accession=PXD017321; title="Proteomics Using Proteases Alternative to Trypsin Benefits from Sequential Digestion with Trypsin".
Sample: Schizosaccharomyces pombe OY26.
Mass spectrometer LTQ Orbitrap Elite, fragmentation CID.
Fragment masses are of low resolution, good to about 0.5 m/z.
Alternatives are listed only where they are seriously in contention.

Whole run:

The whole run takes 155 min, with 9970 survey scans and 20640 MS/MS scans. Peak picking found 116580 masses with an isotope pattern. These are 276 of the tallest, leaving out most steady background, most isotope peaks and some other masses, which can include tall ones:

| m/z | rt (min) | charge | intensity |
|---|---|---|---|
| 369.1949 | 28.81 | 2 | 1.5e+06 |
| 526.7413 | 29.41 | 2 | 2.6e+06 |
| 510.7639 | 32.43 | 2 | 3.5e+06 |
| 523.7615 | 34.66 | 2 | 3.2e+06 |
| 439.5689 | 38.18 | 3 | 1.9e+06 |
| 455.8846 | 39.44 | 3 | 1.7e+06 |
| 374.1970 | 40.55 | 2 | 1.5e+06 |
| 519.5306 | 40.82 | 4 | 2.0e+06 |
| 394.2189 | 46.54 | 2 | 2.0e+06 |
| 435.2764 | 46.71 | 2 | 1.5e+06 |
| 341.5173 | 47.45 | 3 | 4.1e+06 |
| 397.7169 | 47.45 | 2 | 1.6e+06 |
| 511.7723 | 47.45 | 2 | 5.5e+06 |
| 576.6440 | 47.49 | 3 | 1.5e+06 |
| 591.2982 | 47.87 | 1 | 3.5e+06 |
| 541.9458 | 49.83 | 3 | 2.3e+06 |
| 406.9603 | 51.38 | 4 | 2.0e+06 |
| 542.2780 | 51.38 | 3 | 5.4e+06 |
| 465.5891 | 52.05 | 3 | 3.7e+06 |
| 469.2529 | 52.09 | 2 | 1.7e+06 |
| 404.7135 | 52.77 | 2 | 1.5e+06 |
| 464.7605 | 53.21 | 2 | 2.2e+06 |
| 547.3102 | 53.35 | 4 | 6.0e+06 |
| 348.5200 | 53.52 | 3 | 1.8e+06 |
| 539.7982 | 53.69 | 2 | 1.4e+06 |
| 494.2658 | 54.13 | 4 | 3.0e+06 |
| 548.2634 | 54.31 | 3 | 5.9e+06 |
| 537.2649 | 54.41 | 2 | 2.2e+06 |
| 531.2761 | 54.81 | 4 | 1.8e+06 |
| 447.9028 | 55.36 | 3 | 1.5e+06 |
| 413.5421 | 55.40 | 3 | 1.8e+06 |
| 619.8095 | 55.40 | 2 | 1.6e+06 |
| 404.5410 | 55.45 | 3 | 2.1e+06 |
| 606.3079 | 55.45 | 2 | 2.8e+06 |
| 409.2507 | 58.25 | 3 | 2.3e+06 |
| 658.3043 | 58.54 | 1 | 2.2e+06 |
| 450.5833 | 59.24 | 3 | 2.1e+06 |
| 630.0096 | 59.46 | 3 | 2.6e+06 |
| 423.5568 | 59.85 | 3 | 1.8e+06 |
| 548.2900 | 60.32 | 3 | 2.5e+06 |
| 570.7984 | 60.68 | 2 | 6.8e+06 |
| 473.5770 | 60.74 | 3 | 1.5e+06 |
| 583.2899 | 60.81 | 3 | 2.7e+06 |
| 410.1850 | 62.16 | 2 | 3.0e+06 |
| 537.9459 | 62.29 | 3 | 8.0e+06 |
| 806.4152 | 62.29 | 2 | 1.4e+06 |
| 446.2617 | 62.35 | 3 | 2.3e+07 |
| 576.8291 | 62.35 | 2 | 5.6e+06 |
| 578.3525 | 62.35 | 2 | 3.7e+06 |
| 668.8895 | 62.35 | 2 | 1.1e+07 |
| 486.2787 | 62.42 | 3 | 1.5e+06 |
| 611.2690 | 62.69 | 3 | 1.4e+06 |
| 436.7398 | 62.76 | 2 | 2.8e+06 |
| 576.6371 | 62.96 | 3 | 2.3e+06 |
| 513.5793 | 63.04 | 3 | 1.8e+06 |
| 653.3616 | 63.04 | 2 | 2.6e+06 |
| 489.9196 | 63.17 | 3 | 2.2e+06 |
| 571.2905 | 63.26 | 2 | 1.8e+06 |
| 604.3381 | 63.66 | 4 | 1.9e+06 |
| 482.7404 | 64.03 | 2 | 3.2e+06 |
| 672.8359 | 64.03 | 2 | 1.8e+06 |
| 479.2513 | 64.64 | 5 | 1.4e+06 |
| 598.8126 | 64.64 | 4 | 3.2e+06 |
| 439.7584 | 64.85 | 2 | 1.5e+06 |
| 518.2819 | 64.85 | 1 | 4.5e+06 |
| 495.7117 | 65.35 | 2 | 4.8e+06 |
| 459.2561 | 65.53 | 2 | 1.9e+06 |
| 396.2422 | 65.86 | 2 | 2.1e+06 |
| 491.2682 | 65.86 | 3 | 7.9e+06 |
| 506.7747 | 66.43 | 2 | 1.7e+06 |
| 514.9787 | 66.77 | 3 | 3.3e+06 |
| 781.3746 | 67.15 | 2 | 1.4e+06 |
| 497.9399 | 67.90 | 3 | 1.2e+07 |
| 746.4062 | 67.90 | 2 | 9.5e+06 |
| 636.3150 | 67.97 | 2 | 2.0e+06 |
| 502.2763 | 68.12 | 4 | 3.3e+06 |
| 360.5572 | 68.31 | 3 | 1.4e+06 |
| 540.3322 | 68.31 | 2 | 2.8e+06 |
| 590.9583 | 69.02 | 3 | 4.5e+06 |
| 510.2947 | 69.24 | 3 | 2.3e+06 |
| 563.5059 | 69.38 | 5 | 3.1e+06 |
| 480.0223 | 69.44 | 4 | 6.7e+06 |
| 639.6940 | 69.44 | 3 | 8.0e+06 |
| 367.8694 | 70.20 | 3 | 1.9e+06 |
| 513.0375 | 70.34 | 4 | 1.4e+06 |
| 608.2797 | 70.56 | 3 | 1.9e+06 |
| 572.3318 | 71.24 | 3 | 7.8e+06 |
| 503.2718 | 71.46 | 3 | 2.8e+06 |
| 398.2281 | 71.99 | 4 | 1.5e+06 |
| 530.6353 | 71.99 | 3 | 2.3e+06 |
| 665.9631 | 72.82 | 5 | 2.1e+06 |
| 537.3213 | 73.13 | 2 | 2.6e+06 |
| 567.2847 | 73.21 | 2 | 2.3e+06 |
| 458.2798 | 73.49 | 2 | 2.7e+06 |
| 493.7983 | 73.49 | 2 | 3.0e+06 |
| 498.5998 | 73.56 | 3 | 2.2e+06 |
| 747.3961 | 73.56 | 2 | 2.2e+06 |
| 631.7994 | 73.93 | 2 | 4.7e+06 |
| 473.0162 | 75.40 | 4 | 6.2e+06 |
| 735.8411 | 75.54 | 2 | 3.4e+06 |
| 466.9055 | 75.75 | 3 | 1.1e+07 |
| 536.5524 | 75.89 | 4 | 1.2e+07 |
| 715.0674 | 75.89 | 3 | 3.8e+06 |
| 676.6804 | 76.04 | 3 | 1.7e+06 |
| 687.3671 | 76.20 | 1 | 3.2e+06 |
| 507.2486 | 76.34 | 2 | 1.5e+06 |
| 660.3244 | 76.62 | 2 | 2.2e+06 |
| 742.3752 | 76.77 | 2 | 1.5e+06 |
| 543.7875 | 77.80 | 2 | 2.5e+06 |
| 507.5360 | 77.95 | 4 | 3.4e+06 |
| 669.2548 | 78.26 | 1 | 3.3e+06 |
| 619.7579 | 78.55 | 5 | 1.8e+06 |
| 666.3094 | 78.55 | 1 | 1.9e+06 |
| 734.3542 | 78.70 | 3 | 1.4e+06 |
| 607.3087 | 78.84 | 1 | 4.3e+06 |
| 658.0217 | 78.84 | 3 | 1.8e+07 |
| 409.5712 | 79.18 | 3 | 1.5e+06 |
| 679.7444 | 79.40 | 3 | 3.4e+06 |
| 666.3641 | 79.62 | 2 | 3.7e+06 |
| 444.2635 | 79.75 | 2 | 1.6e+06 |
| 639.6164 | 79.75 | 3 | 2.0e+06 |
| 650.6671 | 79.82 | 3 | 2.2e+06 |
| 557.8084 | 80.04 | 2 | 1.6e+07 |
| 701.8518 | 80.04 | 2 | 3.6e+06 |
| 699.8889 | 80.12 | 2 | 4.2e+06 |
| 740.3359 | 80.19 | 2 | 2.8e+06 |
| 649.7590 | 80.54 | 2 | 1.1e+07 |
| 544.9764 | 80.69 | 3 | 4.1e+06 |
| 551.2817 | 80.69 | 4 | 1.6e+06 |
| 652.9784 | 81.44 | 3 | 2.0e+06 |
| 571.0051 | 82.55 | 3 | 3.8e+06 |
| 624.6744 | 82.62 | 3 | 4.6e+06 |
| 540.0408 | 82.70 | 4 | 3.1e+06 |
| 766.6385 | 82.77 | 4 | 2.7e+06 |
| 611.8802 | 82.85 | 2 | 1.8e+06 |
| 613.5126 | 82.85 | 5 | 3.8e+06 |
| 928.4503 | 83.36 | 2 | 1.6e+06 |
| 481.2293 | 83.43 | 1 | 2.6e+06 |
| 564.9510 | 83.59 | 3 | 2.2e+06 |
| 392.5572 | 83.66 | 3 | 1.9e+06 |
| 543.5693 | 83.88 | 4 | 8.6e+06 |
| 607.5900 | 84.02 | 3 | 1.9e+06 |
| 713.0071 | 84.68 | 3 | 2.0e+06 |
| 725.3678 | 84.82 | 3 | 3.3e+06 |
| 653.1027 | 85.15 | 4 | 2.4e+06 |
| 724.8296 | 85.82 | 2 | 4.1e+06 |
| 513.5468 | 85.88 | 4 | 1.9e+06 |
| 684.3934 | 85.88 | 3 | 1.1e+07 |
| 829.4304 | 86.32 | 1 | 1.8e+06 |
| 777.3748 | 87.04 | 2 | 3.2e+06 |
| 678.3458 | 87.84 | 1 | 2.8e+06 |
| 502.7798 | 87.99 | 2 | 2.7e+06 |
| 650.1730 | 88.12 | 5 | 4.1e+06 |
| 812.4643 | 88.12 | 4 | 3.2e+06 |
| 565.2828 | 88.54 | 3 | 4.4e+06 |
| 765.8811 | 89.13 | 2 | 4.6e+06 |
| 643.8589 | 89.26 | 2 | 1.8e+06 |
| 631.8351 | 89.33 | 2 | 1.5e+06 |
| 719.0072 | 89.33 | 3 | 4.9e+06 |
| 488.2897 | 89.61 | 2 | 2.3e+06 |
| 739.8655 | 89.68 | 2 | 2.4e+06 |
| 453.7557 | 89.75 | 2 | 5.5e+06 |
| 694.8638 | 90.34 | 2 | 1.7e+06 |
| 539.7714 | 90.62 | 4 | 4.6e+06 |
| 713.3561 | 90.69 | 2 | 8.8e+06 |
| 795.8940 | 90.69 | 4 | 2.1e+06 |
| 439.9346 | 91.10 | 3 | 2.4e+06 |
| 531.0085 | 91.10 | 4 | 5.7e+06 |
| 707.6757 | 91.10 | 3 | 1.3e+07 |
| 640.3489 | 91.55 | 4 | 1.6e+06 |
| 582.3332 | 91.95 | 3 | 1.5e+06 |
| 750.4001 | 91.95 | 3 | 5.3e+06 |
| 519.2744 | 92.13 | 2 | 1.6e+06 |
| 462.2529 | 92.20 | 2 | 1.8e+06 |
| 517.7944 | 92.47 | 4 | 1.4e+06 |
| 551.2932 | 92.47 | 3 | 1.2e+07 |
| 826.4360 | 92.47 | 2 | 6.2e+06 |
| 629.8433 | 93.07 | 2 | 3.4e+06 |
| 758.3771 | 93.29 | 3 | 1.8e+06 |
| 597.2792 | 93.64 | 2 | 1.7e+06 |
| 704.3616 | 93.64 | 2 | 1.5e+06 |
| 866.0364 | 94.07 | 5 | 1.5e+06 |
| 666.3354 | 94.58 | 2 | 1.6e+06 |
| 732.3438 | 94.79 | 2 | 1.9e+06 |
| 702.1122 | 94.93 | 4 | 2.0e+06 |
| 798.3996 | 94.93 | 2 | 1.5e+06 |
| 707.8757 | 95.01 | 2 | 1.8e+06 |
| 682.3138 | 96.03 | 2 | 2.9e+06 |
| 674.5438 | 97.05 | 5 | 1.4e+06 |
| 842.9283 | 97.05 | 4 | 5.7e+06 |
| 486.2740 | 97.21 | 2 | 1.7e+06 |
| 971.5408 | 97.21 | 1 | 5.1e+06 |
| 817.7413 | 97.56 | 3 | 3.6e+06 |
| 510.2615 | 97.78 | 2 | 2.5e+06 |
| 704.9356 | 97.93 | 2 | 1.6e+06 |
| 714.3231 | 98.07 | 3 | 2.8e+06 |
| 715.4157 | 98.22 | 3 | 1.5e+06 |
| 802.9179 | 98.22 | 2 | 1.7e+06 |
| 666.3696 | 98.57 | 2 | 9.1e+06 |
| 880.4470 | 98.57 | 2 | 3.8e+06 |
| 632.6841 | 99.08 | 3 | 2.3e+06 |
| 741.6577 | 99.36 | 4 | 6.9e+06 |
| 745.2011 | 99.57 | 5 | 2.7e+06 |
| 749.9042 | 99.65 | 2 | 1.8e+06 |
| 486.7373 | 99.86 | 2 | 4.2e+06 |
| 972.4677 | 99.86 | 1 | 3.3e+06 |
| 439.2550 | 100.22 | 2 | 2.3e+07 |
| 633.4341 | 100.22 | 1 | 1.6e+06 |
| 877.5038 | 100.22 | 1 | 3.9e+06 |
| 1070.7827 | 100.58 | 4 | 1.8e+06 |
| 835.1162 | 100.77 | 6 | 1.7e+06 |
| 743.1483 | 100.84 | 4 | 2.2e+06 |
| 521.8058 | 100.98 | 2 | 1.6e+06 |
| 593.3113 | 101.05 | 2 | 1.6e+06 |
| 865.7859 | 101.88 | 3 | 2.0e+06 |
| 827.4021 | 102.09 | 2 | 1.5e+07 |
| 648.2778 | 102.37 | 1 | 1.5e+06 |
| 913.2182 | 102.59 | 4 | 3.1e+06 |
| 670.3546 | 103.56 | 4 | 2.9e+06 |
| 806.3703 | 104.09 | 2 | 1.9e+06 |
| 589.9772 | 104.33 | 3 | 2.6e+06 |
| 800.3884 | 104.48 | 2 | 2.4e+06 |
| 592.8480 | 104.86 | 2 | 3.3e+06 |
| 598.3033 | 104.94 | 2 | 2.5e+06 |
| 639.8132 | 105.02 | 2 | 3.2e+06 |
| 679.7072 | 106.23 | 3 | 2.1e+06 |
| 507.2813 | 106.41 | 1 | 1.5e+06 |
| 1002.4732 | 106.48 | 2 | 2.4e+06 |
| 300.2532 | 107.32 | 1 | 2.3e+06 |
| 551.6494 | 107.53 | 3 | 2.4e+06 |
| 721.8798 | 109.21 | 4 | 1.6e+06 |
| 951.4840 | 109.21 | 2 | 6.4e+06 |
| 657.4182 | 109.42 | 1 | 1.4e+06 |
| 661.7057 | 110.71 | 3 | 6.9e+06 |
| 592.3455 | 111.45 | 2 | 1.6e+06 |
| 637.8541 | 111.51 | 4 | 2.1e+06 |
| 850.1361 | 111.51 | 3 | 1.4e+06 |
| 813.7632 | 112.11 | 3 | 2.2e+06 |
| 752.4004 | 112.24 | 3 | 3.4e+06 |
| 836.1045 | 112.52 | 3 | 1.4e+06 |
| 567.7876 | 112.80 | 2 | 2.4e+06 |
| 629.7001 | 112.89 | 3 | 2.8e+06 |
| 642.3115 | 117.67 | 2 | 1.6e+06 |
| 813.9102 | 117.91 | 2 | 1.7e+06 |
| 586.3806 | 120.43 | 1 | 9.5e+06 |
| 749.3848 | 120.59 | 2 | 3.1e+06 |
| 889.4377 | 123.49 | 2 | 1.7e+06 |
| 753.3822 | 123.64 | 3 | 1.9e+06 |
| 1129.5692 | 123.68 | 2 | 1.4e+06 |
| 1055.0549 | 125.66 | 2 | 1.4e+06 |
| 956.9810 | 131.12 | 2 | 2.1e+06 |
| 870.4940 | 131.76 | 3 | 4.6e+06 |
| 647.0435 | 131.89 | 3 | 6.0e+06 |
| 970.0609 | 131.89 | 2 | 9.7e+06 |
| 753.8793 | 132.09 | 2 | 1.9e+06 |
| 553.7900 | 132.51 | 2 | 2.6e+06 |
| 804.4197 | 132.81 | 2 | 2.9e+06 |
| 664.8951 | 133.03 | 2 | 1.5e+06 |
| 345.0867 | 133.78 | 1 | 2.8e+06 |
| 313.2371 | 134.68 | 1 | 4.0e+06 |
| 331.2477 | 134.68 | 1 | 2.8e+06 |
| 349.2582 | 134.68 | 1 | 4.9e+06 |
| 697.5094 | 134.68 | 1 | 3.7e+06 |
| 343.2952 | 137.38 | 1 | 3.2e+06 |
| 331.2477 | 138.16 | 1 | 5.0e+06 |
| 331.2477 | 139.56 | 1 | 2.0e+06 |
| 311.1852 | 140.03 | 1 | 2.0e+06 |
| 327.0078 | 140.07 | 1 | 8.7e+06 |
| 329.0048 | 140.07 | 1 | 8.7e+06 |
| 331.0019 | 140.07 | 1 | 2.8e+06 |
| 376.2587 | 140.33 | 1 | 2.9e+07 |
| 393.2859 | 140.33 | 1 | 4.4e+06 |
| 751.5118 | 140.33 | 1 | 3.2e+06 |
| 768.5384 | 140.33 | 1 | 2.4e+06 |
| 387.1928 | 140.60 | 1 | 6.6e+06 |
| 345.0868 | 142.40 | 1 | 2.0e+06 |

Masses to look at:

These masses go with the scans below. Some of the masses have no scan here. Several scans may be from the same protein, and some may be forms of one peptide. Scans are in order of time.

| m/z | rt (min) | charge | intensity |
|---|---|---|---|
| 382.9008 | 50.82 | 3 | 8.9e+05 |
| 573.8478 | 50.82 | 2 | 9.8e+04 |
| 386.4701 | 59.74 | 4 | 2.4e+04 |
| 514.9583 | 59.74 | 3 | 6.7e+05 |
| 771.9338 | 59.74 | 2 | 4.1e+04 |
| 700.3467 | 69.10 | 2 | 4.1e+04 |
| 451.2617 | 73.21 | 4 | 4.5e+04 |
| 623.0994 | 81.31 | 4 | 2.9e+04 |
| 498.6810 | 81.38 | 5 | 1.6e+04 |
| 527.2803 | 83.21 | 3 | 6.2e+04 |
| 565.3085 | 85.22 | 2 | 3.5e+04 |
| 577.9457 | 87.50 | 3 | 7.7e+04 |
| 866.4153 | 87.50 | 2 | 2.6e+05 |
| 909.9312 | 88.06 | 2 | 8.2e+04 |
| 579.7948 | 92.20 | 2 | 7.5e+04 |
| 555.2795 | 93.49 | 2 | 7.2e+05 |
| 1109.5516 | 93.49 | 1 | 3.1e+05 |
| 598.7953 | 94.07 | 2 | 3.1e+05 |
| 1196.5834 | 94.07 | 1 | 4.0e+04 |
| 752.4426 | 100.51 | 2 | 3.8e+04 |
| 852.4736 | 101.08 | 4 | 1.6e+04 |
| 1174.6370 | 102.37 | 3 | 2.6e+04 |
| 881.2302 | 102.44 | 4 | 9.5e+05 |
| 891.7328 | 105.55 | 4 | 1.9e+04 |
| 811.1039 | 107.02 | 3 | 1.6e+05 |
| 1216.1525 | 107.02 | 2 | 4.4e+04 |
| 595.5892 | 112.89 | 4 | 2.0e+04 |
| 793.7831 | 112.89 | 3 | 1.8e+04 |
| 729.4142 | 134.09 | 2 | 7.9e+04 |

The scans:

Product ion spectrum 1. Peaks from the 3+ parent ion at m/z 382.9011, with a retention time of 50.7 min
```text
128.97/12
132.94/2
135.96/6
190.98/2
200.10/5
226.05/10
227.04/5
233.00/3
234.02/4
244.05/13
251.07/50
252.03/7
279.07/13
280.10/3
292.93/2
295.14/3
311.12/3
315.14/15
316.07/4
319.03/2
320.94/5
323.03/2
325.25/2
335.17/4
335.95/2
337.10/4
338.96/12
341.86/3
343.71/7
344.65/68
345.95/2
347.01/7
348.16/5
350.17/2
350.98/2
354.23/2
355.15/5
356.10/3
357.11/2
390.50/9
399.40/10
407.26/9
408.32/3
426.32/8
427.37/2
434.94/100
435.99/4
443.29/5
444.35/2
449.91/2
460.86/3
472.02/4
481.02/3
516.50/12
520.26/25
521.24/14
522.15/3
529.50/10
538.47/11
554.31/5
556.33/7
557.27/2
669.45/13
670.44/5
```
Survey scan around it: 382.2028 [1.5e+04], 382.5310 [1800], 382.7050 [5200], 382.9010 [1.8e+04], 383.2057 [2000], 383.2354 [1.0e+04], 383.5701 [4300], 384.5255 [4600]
Peak annotations:
135.96,Y immonium
200.10,y2-H2O
251.07,a2
279.07,b2
315.14,y3
335.17,y6 2+
344.65,y9 3+
350.17,b3
399.40,y7 2+
434.94,y8 2+
443.29,y4
516.50,y9 2+
520.26,b9-H2O 2+
529.50,b9 2+
556.33,y5
557.27,y5 isotope
669.45,y6
670.44,y6 isotope
Peptide matches: {"DYAKLLKPKA": "confident"}

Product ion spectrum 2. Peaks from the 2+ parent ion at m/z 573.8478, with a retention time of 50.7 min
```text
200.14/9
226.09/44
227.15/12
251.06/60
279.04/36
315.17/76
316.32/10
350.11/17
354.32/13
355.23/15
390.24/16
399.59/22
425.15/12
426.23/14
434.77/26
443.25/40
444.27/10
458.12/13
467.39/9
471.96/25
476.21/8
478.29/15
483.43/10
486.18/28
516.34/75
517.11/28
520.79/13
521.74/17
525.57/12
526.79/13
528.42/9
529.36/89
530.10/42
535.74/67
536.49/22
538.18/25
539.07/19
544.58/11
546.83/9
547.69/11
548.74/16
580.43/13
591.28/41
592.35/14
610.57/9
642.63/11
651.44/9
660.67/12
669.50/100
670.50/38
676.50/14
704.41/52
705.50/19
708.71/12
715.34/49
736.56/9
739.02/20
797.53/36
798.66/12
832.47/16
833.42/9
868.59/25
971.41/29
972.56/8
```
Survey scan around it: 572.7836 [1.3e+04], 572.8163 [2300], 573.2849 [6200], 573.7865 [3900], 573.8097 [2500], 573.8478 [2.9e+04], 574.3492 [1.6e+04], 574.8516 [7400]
Same neutral mass as scan 1, at another charge and at about the same time. Shared peaks include that scan's b2, b3, b9 2+, y3, y4, y6, y8 2+ and y9 2+.
Peak annotations:
200.14,y2-H2O
251.06,a2
279.04,b2
315.17,y3
350.11,b3
426.23,y4-NH3
434.77,y8 2+
443.25,y4
444.27,y4 isotope
478.29,b4
516.34,y9 2+
529.36,b9 2+
591.28,b5
592.35,b5 isotope
669.50,y6
670.50,y6 isotope
704.41,b6
705.50,b6 isotope
797.53,y7
798.66,y7 isotope
832.47,b7
833.42,b7 isotope
868.59,y8
Peptide matches: {"DYAKLLKPKA": "confident"}

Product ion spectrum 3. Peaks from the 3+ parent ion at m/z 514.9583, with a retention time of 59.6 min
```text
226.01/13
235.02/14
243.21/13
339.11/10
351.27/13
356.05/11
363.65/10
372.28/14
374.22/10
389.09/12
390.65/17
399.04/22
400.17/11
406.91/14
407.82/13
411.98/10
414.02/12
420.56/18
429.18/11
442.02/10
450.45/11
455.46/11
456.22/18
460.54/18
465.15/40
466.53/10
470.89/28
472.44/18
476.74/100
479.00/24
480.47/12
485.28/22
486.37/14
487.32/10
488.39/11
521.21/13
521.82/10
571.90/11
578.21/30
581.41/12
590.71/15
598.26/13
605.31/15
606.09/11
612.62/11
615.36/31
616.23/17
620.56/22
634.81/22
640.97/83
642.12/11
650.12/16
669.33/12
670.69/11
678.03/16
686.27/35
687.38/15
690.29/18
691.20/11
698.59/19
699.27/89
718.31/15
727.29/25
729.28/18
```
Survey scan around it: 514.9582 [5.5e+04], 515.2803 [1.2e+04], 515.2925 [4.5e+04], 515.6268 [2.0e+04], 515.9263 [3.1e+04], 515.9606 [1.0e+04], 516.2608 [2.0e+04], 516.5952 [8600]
Peak annotations:
389.09,y3
429.18,b7 2+
465.15,b8 2+
476.74,y12 3+
521.21,b9 2+
578.21,b10 2+
598.26,b5-H2O or y5-NH3
615.36,y5
634.81,b11 2+
686.27,y6
687.38,y6 isotope
699.27,b12 2+
729.28,b6
Peptide matches: {"DSRKEIQAILNKQ": "confident"}

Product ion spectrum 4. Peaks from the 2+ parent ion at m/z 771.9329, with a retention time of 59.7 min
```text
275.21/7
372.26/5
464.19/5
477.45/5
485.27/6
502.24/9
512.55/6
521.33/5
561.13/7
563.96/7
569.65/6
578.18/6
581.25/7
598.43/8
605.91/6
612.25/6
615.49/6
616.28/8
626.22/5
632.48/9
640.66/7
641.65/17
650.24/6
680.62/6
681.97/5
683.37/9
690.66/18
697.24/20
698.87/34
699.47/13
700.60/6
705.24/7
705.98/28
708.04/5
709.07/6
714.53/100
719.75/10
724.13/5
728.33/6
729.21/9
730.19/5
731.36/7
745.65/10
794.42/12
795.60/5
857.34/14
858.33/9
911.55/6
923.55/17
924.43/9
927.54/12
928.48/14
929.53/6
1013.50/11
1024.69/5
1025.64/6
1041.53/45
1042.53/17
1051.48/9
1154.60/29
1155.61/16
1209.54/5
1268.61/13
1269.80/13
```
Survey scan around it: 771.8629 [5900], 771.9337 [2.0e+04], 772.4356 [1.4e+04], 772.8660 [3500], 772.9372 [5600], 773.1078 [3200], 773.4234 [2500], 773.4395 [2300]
Peak annotations:
275.21,y2
464.19,y8 2+
485.27,y4-NH3
502.24,y4
616.28,b5
698.87,b12 2+
714.53,y12 2+
729.21,b6
730.19,b6 isotope
857.34,b7
858.33,b7 isotope
911.55,b8-NH3
927.54,y8
928.48,b8
929.53,b8 isotope
1013.50,a9
1041.53,b9
1042.53,b9 isotope
1154.60,b10
1155.61,b10 isotope
1268.61,b11
1269.80,b11 isotope
Peptide matches: {"DSRKEIQAILNKQ": "confident"}

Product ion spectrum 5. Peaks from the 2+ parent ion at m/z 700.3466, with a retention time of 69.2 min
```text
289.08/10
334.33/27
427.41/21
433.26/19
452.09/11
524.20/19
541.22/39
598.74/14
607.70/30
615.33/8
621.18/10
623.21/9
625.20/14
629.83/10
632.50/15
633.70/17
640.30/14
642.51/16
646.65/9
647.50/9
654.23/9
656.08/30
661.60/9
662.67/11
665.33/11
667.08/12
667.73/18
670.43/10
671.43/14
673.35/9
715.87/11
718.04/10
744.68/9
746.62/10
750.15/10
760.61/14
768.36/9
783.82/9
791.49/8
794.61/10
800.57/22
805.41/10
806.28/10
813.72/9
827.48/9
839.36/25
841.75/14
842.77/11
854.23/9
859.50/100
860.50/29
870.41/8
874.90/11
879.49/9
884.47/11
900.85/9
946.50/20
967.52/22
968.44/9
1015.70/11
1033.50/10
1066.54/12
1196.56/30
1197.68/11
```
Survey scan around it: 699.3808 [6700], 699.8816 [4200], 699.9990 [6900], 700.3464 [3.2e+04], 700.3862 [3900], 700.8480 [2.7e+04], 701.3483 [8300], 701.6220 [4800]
Peak annotations:
433.26,b4
524.20,y5-NH3
541.22,y5
607.70,y12 2+
615.33,b6-NH3
632.50,b6
640.30,y6
671.43,b7-H2O
768.36,y8
839.36,y9
859.50,b9
860.50,b9 isotope
946.50,b10
967.52,y10
968.44,y10 isotope
1033.50,b11
1066.54,y11
1196.56,b12
1197.68,b12 isotope
Peptide matches: {"DAFVKAGAVSSYNA": "confident"}

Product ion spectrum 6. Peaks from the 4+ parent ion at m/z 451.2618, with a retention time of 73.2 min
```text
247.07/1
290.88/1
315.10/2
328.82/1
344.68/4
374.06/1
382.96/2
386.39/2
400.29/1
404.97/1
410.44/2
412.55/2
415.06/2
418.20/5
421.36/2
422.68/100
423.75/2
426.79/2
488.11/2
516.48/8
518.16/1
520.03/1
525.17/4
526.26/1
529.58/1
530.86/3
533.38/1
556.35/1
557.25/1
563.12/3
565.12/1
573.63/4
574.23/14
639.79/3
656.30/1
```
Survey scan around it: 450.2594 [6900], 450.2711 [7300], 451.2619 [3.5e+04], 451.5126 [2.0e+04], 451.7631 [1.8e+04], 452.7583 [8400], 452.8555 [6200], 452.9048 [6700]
Peak annotations:
344.68,y9 3+
382.96,y10 3+
516.48,y9 2+
525.17,b5
526.26,b5 isotope
530.86,y14 3+
563.12,y15 3+
574.23,y10 2+
Peptide matches: {"DPKLAMDYAKLLKPKA": "confident"}

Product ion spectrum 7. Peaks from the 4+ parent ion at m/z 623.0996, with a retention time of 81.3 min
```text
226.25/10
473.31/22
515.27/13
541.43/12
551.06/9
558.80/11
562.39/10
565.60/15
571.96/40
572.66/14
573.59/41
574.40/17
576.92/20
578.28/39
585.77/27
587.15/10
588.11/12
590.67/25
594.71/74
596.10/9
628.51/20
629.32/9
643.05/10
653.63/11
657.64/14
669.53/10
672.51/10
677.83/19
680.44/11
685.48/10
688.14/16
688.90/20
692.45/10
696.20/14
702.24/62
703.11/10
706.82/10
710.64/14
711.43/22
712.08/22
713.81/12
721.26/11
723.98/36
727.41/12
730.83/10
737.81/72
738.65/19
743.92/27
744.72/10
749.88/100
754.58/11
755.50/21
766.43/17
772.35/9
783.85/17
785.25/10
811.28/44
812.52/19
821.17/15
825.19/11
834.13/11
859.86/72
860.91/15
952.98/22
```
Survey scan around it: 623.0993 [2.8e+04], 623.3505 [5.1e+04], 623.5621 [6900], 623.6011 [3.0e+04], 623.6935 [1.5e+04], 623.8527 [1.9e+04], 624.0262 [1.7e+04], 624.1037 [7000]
Peak annotations:
573.59,y15 3+
628.51,y11 2+
702.24,y12 2+
730.83,b13 2+
737.81,y13 2+
772.35,b7
811.28,y14 2+
859.86,y15 2+
Peptide matches: {"DKNTKGKPFAFILGRGEVIRGW": "confident"}

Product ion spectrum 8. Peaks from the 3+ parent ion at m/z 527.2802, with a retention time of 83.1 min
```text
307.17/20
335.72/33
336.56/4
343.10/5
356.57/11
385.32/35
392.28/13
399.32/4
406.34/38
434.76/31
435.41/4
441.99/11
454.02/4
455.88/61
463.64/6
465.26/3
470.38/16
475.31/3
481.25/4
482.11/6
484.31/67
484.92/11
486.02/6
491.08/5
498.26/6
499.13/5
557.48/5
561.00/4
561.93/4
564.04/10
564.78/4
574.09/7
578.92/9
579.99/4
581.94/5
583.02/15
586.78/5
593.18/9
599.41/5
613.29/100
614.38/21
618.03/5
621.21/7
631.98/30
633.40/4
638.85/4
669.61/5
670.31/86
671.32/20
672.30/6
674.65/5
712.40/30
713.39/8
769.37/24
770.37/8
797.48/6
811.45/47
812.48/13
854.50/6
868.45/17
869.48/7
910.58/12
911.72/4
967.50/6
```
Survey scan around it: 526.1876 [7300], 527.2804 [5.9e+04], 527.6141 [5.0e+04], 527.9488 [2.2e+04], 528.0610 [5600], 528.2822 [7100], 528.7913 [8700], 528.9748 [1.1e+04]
Peak annotations:
307.17,b5 2+ or y5 2+
335.72,y6 2+
356.57,b6 2+
385.32,y7 2+
406.34,b7 2+
434.76,y8 2+
455.88,b8 2+
484.31,y9 2+ or b9 2+
498.26,y4-H2O
613.29,y5
614.38,y5 isotope
670.31,y6
671.32,y6 isotope
712.40,b6
713.39,b6 isotope
769.37,y7
770.37,y7 isotope
811.45,b7
812.48,b7 isotope
868.45,y8
869.48,y8 isotope
910.58,b8
911.72,b8 isotope
Peptide matches: {"DDRIIVVVGPC[+57.0215]SIH": "fairly confident"}

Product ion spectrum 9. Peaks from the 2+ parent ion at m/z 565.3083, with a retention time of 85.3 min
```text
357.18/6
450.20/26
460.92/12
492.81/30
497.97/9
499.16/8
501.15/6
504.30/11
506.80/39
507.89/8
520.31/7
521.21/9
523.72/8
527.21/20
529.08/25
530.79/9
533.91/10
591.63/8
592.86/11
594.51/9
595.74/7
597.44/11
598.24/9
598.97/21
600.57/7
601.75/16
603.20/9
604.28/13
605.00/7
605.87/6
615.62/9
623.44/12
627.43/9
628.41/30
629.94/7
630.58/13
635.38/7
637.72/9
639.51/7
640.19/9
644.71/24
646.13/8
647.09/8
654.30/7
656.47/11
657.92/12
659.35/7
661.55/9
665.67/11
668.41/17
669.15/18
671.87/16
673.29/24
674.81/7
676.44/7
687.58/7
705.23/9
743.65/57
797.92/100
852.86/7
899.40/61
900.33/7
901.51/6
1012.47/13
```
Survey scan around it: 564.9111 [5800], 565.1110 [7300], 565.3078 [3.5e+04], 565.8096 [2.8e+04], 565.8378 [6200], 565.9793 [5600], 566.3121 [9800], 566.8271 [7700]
Peak annotations:
357.18,b3
506.80,b9 2+
527.21,b5
603.20,y5
656.47,b6
899.40,b8
900.33,b8 isotope
1012.47,b9
Peptide matches: {"DIKGIENEIV": "confident"}

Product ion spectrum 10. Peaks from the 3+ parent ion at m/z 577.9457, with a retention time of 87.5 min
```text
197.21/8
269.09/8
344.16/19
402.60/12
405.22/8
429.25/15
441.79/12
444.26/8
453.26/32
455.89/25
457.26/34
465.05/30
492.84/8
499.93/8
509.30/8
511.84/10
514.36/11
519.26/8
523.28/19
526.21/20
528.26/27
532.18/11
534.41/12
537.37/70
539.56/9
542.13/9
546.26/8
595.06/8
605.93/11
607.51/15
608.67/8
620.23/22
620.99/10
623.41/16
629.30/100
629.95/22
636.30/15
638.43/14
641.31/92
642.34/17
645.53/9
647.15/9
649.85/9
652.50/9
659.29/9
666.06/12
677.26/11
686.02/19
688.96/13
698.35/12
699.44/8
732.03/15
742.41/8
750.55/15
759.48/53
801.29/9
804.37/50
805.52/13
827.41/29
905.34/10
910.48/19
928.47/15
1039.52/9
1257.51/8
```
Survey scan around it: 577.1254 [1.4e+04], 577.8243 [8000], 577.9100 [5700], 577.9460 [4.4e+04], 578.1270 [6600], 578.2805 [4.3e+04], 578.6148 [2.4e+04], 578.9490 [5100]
Peak annotations:
197.21,b2
269.09,y2
344.16,b3
405.22,b8-H2O 2+
429.25,a4
444.26,y7-H2O 2+
453.26,y7 2+
455.89,b9-H2O 2+
457.26,b4
465.05,b9 2+
526.21,y4
537.37,b10-H2O 2+ or y9-H2O 2+
629.30,y11-H2O 2+
638.43,y11 2+
641.31,y5 or b6
698.35,b7
759.48,y13-H2O 2+
804.37,y6
805.52,y6 isotope
827.41,b8
905.34,y7
910.48,b9-H2O
928.47,b9
1257.51,y11-H2O
Peptide matches: {"PVFLPSGETYDQEHL": "confident"}

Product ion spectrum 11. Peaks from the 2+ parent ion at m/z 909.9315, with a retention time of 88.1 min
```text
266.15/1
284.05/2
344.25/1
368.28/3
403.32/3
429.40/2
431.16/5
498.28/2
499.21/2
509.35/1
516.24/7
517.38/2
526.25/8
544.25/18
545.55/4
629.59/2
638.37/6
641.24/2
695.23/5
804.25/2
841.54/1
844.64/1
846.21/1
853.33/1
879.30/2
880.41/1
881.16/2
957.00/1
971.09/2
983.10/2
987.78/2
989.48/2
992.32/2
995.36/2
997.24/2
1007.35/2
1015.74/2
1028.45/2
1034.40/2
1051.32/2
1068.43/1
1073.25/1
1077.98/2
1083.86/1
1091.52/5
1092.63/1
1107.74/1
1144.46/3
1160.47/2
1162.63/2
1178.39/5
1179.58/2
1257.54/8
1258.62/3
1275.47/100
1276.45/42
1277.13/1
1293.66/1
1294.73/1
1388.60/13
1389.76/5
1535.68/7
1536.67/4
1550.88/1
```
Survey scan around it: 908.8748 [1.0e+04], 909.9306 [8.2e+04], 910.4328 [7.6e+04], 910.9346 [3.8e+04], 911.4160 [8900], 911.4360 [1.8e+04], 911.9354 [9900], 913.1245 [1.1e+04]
Compared with scan 10, the neutral mass is about 87.03 Da heavier. Shared peaks include scan 10's y6 and y11 2+. Shifted by that mass: that scan's b2 to 284.05 (b3 here), b3 to 431.16 (b4 here), b4 to 544.25 (b5 here).
Peak annotations:
284.05,b3
403.32,a4
431.16,b4
516.24,a5
526.25,y4 or b5-H2O
544.25,b5
638.37,y11 2+
695.23,y12 2+
804.25,y6
1091.52,y9
1092.63,y9 isotope
1257.54,y11-H2O
1258.62,y11-H2O isotope
1275.47,y11
1276.45,y11 isotope
1388.60,y12
1389.76,y12 isotope
1535.68,y13
1536.67,y13 isotope
Peptide matches: {"SPVFLPSGETYDQEHL": "confident"}

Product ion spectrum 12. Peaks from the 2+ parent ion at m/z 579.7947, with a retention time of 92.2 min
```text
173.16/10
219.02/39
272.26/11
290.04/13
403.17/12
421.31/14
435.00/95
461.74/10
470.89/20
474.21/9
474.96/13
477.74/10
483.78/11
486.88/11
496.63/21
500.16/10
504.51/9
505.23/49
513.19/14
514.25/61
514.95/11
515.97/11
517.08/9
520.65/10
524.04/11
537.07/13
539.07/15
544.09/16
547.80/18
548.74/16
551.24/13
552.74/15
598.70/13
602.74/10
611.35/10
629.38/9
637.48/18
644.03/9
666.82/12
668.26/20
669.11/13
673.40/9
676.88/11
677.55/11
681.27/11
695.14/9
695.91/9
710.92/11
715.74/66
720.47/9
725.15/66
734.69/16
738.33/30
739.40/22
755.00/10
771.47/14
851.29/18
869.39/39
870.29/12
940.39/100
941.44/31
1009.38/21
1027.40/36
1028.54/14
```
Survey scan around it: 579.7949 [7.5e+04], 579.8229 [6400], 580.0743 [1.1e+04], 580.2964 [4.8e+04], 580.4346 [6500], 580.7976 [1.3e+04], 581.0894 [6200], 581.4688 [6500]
Peak annotations:
219.02,y2
290.04,y3
403.17,y4-H2O
421.31,y4
486.88,y9 2+
514.25,b10 2+
738.33,b7
851.29,b8-H2O
869.39,b8
870.29,b8 isotope
940.39,b9
941.44,b9 isotope
1009.38,b10-H2O
1027.40,b10
1028.54,b10 isotope
Peptide matches: {"DASIHLTMASI": "confident"}

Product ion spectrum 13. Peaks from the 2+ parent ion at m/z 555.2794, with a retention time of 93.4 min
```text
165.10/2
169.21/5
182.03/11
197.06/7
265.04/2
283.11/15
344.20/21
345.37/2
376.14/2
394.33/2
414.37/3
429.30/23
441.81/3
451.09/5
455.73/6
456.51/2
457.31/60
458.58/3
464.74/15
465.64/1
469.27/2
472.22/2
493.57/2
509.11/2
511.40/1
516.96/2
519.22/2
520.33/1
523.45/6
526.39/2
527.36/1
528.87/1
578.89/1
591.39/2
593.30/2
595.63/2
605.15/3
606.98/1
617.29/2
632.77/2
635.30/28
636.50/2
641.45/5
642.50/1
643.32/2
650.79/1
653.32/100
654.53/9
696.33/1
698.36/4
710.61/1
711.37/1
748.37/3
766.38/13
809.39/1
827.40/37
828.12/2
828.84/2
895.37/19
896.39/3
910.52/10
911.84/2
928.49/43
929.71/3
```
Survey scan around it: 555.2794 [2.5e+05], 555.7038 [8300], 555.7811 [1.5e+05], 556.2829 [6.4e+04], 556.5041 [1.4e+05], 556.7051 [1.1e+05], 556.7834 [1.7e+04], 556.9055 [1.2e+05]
Against scan 10, the neutral mass is about 622.27 Da lighter. Recurring here: that scan's b2, b3, b4, b7, b8 and b9. Shifted by that mass: scan 10's y6 to 182.03 (y1 here), y7 to 283.11 (y2 here).
Peak annotations:
165.10,y1-NH3
169.21,a2
182.03,y1
197.06,b2
283.11,y2
344.20,b3
429.30,a4
451.09,y4-H2O
457.31,b4
469.27,y4
526.39,a5
635.30,y6-H2O
636.50,y6-H2O isotope
641.45,b6
642.50,b6 isotope
653.32,y6
698.36,b7
748.37,y7-H2O
766.38,y7
827.40,b8
895.37,y8-H2O
896.39,y8-H2O isotope
910.52,b9-H2O
928.49,b9
Peptide matches: {"PVFLPSGETY": "confident"}

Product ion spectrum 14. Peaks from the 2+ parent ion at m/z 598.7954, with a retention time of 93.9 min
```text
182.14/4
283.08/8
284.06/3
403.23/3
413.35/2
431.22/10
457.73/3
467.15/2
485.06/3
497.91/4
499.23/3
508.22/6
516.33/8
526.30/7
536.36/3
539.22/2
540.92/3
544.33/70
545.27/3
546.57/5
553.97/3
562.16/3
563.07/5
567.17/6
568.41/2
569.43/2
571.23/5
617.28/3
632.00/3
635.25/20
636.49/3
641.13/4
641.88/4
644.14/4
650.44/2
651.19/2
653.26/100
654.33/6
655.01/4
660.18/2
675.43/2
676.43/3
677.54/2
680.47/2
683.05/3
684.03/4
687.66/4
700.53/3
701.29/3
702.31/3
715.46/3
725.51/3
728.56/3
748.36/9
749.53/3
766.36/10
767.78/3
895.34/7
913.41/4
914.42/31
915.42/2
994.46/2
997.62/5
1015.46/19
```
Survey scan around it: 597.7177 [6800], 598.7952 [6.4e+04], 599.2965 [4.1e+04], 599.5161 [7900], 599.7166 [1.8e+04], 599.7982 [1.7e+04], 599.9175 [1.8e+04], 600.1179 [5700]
Relative to scan 13, this peptide measures about 87.03 Da heavier. Shared peaks include scan 13's y1, y2, y6 and y7. Moved by the same mass: that scan's b3 to 431.22 (b4 here), b4 to 544.33 (b5 here), b8 to 914.42 (b9 here), b9 to 1015.46 (b10 here).
Peak annotations:
182.14,y1
283.08,y2
403.23,a4
431.22,b4
516.33,a5
526.30,b5-H2O
544.33,b5
545.27,b5 isotope
635.25,y6-H2O
653.26,y6
654.33,y6 isotope
748.36,y7-H2O
749.53,y7-H2O isotope
766.36,y7
895.34,y8-H2O
913.41,y8
914.42,b9
915.42,b9 isotope
994.46,y9-H2O
1015.46,b10
Peptide matches: {"SPVFLPSGETY": "confident"}

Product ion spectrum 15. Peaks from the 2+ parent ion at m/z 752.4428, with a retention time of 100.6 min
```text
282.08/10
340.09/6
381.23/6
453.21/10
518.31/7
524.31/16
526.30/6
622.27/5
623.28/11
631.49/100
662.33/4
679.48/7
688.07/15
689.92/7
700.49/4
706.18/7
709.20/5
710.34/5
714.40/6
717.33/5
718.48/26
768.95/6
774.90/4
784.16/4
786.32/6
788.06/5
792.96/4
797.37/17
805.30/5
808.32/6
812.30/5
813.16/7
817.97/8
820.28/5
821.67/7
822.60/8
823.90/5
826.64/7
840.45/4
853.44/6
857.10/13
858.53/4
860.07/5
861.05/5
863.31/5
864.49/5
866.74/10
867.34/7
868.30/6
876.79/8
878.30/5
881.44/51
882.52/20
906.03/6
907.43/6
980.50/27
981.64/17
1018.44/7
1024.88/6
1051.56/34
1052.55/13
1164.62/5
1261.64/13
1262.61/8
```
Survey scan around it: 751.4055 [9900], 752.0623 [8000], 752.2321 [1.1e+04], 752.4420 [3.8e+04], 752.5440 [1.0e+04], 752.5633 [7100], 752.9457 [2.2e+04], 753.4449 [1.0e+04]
Peak annotations:
340.09,b3
453.21,b4
518.31,y5
524.31,b5
526.30,y10 2+
623.28,b6
631.49,y6 or y12 2+
688.07,y13 2+
718.48,y7
786.32,b7
864.49,y8-NH3
881.44,y8
882.52,y8 isotope
980.50,y9
981.64,y9 isotope
1051.56,y10
1052.55,y10 isotope
1164.62,y11
1261.64,y12
1262.61,y12 isotope
Peptide matches: {"[+42.0106]-SLPIAVYSLSVKGK": "confident"}

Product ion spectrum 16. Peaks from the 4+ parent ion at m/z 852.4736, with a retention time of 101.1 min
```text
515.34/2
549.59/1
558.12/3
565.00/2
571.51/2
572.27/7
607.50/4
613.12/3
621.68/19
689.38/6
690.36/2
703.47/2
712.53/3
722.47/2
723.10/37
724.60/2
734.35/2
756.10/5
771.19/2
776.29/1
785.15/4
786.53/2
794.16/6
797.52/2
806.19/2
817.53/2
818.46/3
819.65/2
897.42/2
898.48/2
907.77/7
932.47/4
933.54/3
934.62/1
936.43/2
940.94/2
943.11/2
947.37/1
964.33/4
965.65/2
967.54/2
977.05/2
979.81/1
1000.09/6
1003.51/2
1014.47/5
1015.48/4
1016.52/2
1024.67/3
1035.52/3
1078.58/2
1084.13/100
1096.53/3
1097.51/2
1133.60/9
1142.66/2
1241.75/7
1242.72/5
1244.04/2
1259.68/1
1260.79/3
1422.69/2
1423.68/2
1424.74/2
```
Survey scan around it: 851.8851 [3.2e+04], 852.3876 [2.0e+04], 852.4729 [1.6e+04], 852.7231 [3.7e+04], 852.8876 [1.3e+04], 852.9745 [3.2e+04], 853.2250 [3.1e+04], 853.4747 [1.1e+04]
Peak annotations:
621.68,b11 2+
703.47,y6
723.10,y20 3+
818.46,b7
819.65,b7 isotope
907.77,y16 2+
932.47,b8
964.33,y17 2+
1133.60,y21 2+
1142.66,b10
1241.75,b11
1242.72,b11 isotope
Peptide matches: {"DNRVLGYNPLVPAALVQQEIPVSETSRKVIT": "fairly confident"}

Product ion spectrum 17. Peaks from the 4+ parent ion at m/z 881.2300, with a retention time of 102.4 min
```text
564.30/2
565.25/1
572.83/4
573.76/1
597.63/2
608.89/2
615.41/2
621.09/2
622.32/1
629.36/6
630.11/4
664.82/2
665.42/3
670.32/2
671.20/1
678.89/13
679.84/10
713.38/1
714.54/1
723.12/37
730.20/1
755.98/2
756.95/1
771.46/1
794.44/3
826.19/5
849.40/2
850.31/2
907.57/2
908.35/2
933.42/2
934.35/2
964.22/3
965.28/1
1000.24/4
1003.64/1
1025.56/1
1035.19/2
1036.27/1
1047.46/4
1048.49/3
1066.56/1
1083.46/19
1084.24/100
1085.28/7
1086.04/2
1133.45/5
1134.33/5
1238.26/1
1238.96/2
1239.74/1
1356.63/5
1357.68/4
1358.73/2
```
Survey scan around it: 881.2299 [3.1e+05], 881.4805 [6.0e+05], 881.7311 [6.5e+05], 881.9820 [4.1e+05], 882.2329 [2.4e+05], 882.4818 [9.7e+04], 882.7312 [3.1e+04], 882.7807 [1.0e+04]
Relative to scan 16, the neutral mass is about 115.03 Da heavier. Shared peaks include that scan's y16 2+, y17 2+, y20 3+ and y21 2+. Shifted by that mass, divided by the ion's charge: that scan's b8 to 1047.46 (b9 here), b11 to 1356.63 (b12 here), b11 2+ to 678.89 (b12 2+ here).
Peak annotations:
572.83,b10 2+
629.36,b11 2+
665.42,y12 2+
678.89,b12 2+
723.12,y20 3+
755.98,y21 3+
907.57,y16 2+
964.22,y17 2+
1047.46,b9
1048.49,b9 isotope
1083.46,y20 2+
1133.45,y21 2+
1356.63,b12
1357.68,b12 isotope
Peptide matches: {"DDNRVLGYNPLVPAALVQQEIPVSETSRKVIT": "fairly confident"}

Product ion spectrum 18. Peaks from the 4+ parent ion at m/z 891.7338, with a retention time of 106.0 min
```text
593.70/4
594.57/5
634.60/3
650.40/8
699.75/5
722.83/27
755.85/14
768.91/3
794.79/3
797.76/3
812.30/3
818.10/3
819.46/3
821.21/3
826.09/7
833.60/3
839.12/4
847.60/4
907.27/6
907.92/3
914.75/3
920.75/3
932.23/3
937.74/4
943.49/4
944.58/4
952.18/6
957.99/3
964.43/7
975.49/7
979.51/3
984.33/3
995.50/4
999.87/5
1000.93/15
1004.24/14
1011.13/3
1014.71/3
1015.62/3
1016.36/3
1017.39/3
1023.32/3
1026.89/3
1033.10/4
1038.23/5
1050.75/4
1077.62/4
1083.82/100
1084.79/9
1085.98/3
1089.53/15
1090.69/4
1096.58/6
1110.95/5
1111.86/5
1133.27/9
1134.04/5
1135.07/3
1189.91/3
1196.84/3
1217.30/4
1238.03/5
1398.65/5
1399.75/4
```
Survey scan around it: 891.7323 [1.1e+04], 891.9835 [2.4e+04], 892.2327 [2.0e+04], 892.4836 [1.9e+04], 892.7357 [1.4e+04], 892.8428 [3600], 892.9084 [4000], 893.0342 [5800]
Peak annotations:
722.83,y20 3+
755.85,y21 3+
812.30,b7
975.49,b8
1083.82,y20 2+
1089.53,b9
1090.69,b9 isotope
1133.27,y21 2+
1189.91,y22 2+
1398.65,b12
1399.75,b12 isotope
Peptide matches: {"[+42.0106]-DDNRVLGYNPLVPAALVQQEIPVSETSRKVIT": "doubtful"}

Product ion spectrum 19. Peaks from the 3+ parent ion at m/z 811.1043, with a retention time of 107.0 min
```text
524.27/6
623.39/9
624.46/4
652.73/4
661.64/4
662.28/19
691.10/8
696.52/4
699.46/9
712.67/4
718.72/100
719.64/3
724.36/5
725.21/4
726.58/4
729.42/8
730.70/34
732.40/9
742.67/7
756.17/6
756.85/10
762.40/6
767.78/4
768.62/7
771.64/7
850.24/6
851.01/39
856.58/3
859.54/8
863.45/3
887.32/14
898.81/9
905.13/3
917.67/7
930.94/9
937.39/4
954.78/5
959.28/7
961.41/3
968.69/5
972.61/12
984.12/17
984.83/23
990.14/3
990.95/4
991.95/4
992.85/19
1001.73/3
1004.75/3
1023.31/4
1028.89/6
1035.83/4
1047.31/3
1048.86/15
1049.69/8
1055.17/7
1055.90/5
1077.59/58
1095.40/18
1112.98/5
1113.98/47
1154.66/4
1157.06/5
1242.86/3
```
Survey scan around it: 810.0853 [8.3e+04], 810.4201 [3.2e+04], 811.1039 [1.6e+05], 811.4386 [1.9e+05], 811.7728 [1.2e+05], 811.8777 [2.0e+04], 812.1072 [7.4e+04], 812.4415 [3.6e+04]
Against scan 15, the neutral mass is about 927.42 Da heavier. Shared peaks include scan 15's b5 and b6. Moved by the same mass, divided by the ion's charge: that scan's y10 2+ to 990.14 (y19 2+ here).
Peak annotations:
524.27,b5
623.39,b6
624.46,b6 isotope
699.46,b20 3+
730.70,y21 3+
732.40,y7
898.81,b17 2+
905.13,y17 2+
984.12,b19 2+
990.14,y19 2+
1048.86,b20 2+
1095.40,y21 2+
Peptide matches: {"[+42.0106]-SLPIAVYSLSVKGKDVPAVEEST": "fairly confident"}

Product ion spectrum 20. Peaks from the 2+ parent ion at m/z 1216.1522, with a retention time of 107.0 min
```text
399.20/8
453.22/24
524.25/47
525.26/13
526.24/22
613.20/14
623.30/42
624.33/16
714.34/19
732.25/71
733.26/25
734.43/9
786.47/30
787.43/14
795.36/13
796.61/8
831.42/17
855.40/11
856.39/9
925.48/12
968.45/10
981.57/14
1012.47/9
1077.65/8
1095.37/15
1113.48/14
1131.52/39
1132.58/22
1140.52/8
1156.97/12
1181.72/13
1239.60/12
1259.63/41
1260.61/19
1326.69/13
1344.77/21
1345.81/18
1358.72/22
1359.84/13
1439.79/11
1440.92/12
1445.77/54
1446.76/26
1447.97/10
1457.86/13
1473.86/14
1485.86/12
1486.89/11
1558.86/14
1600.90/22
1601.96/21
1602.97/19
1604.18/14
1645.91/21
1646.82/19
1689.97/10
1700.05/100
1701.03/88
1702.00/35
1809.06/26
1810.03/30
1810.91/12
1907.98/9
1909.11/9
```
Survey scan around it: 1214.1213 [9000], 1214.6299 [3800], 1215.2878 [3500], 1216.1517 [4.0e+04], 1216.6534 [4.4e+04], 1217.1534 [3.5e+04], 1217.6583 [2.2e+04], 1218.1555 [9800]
The same neutral mass as scan 19, in a different charge state and at about the same time. Recurring here: scan 19's b5, b6, y7 and y21 2+.
Peak annotations:
453.22,b4
524.25,b5
525.26,b5 isotope
623.30,b6
624.33,b6 isotope
714.34,y7-H2O or y14-H2O 2+
732.25,y7
733.26,y7 isotope
786.47,b7
787.43,b7 isotope
831.42,y8
855.40,b8-H2O
1095.37,y21 2+
1131.52,y11
1132.58,y11 isotope
1259.63,y12
1260.61,y12 isotope
1358.72,y13
1359.84,y13 isotope
1445.77,y14
1446.76,y14 isotope
1457.86,a14
1485.86,b14
1486.89,b14 isotope
1558.86,y15
1600.90,b15
1601.96,b15 isotope
1645.91,y16
1646.82,y16 isotope
1700.05,b16
1701.03,b16 isotope
1809.06,y17
1810.03,y17 isotope
1907.98,y18
1909.11,y18 isotope
Peptide matches: {"[+42.0106]-SLPIAVYSLSVKGKDVPAVEEST": "confident"}

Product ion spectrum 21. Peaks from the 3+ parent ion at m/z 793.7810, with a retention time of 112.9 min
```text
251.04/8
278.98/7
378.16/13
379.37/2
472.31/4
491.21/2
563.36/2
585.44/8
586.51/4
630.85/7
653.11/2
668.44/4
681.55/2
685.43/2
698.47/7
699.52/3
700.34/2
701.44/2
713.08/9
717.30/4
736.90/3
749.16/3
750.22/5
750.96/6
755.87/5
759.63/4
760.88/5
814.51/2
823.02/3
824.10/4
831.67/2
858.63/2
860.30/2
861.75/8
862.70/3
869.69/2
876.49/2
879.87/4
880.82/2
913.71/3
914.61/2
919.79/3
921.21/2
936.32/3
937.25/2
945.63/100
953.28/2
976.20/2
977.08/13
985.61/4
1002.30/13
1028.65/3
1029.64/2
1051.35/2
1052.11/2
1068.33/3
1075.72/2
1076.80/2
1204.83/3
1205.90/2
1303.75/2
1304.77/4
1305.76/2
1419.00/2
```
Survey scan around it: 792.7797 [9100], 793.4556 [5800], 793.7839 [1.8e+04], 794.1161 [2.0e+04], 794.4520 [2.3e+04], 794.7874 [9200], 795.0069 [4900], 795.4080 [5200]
Peak annotations:
251.04,a2
278.98,b2
378.16,b3
472.31,y4
491.21,b4
585.44,y5
586.51,y5 isotope
698.47,y6
699.52,y6 isotope
861.75,y7
862.70,y7 isotope
1051.35,y18 2+
1068.33,b18 2+
1075.72,y9
1204.83,y10
1205.90,y10 isotope
1303.75,y11
1304.77,b11
1305.76,b11 isotope
Peptide matches: {"DYVIPMTKKVEVDYLLARLL": "confident"}

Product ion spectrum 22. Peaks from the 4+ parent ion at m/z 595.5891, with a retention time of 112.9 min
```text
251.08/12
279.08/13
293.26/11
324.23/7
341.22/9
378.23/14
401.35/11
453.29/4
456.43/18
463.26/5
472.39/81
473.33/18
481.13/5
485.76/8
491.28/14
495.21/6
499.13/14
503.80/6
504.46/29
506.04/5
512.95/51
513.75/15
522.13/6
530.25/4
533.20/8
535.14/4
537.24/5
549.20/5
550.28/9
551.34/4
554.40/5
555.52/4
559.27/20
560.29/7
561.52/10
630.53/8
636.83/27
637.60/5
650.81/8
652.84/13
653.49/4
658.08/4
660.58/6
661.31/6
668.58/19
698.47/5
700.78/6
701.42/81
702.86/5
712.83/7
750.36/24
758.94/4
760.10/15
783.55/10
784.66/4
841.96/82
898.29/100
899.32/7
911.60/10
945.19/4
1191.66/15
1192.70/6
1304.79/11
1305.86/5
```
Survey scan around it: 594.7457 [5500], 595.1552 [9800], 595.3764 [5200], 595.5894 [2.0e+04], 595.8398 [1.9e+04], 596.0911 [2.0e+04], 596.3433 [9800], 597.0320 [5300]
Same neutral mass as scan 21, in a different charge state and at about the same time. The peaks in common include scan 21's b2, b3, b4, b11, y4 and y6.
Peak annotations:
251.08,a2
279.08,b2
293.26,y5 2+
378.23,b3
401.35,y3
472.39,y4
491.28,b4
561.52,b14 3+
630.53,y16 3+
636.83,b16 3+
652.84,b11 2+ or y11 2+
698.47,y6
701.42,b6-H2O or y18 3+
750.36,b19 3+
760.10,b13 2+
898.29,b15 2+
945.19,y16 2+
1304.79,b11
1305.86,b11 isotope
Peptide matches: {"DYVIPMTKKVEVDYLLARLL": "confident"}

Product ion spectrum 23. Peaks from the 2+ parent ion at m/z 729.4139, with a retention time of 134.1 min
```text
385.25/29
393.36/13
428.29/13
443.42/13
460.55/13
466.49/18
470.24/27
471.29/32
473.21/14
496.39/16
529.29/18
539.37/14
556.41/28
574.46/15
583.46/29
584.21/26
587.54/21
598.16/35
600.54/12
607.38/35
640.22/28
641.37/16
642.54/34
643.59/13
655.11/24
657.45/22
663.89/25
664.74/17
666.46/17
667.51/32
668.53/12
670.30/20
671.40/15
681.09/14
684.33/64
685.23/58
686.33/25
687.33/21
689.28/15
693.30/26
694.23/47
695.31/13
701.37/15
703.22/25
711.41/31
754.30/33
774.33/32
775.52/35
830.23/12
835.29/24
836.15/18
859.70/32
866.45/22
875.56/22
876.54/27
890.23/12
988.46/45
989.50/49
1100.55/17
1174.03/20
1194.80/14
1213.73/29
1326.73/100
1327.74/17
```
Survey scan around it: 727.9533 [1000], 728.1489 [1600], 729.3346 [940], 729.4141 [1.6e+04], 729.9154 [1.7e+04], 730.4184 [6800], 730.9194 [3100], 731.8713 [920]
Peak annotations:
428.29,y4-H2O
470.24,b5
574.46,y5
583.46,b6
666.46,b7-H2O
670.30,y6-NH3
684.33,b7
774.33,y7
866.45,b9-H2O
875.56,y8
988.46,y9
Peptide matches: {"DVAAILTSIQSLLN": "fairly confident"}

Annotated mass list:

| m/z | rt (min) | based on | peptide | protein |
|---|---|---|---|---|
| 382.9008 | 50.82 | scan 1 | DYAKLLKPKA | aro4 |
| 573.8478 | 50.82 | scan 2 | DYAKLLKPKA | aro4 |
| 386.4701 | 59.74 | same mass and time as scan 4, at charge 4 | DSRKEIQAILNKQ | aro4 |
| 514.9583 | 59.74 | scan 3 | DSRKEIQAILNKQ | aro4 |
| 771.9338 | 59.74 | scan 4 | DSRKEIQAILNKQ | aro4 |
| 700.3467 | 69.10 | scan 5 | DAFVKAGAVSSYNA | pus1 |
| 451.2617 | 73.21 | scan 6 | DPKLAMDYAKLLKPKA | aro4 |
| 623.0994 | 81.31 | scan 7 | DKNTKGKPFAFILGRGEVIRGW | fkbp39 |
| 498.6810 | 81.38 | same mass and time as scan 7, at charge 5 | DKNTKGKPFAFILGRGEVIRGW | fkbp39 |
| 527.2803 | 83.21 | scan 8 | DDRIIVVVGPC[+57.0215]SIH | aro4 |
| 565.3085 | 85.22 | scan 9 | DIKGIENEIV | aro7 |
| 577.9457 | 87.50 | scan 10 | PVFLPSGETYDQEHL | aro4 |
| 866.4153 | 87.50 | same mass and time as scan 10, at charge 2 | PVFLPSGETYDQEHL | aro4 |
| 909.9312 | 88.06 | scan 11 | SPVFLPSGETYDQEHL | aro4 |
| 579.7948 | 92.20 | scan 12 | DASIHLTMASI | fkbp39 |
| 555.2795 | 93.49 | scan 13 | PVFLPSGETY | aro4 |
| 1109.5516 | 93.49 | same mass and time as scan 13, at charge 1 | PVFLPSGETY | aro4 |
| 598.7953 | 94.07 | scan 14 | SPVFLPSGETY | aro4 |
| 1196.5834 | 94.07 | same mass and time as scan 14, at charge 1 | SPVFLPSGETY | aro4 |
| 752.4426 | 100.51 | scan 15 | [+42.0106]-SLPIAVYSLSVKGK | fkbp39 |
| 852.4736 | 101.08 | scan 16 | DNRVLGYNPLVPAALVQQEIPVSETSRKVIT | aro4 |
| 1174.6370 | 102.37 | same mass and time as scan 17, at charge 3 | DDNRVLGYNPLVPAALVQQEIPVSETSRKVIT | aro4 |
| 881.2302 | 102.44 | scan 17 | DDNRVLGYNPLVPAALVQQEIPVSETSRKVIT | aro4 |
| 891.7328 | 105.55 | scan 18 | [+42.0106]-DDNRVLGYNPLVPAALVQQEIPVSETSRKVIT (only a guess) | aro4, if the peptide is right |
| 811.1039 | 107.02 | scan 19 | [+42.0106]-SLPIAVYSLSVKGKDVPAVEEST | fkbp39 |
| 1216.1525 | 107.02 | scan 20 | [+42.0106]-SLPIAVYSLSVKGKDVPAVEEST | fkbp39 |
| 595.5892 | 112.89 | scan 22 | DYVIPMTKKVEVDYLLARLL | aro7 |
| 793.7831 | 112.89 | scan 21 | DYVIPMTKKVEVDYLLARLL | aro7 |
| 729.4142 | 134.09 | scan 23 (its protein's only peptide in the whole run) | DVAAILTSIQSLLN | rhp6 (rests on one peptide) |

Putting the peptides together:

- Scans 1, 2, 3, 4, 6, 8, 10, 11, 13, 14, 16 and 17: 10 peptides of Phospho-2-dehydro-3-deoxyheptonate aldolase, tyrosine-inhibited (aro4, Q9UT09). These scans cover residues 2-92 of its 372 residues. Scan 18 may belong here too.
- Scans 7, 12, 15, 19 and 20: 4 peptides of FK506-binding protein 39 kDa (fkbp39, O74191). These scans cover residues 2-35 and 293-314 of its 361 residues.
- Scans 9, 21 and 22: 2 peptides of Chorismate mutase (aro7, O13739). These scans cover residues 179-188 and 232-251 of its 251 residues.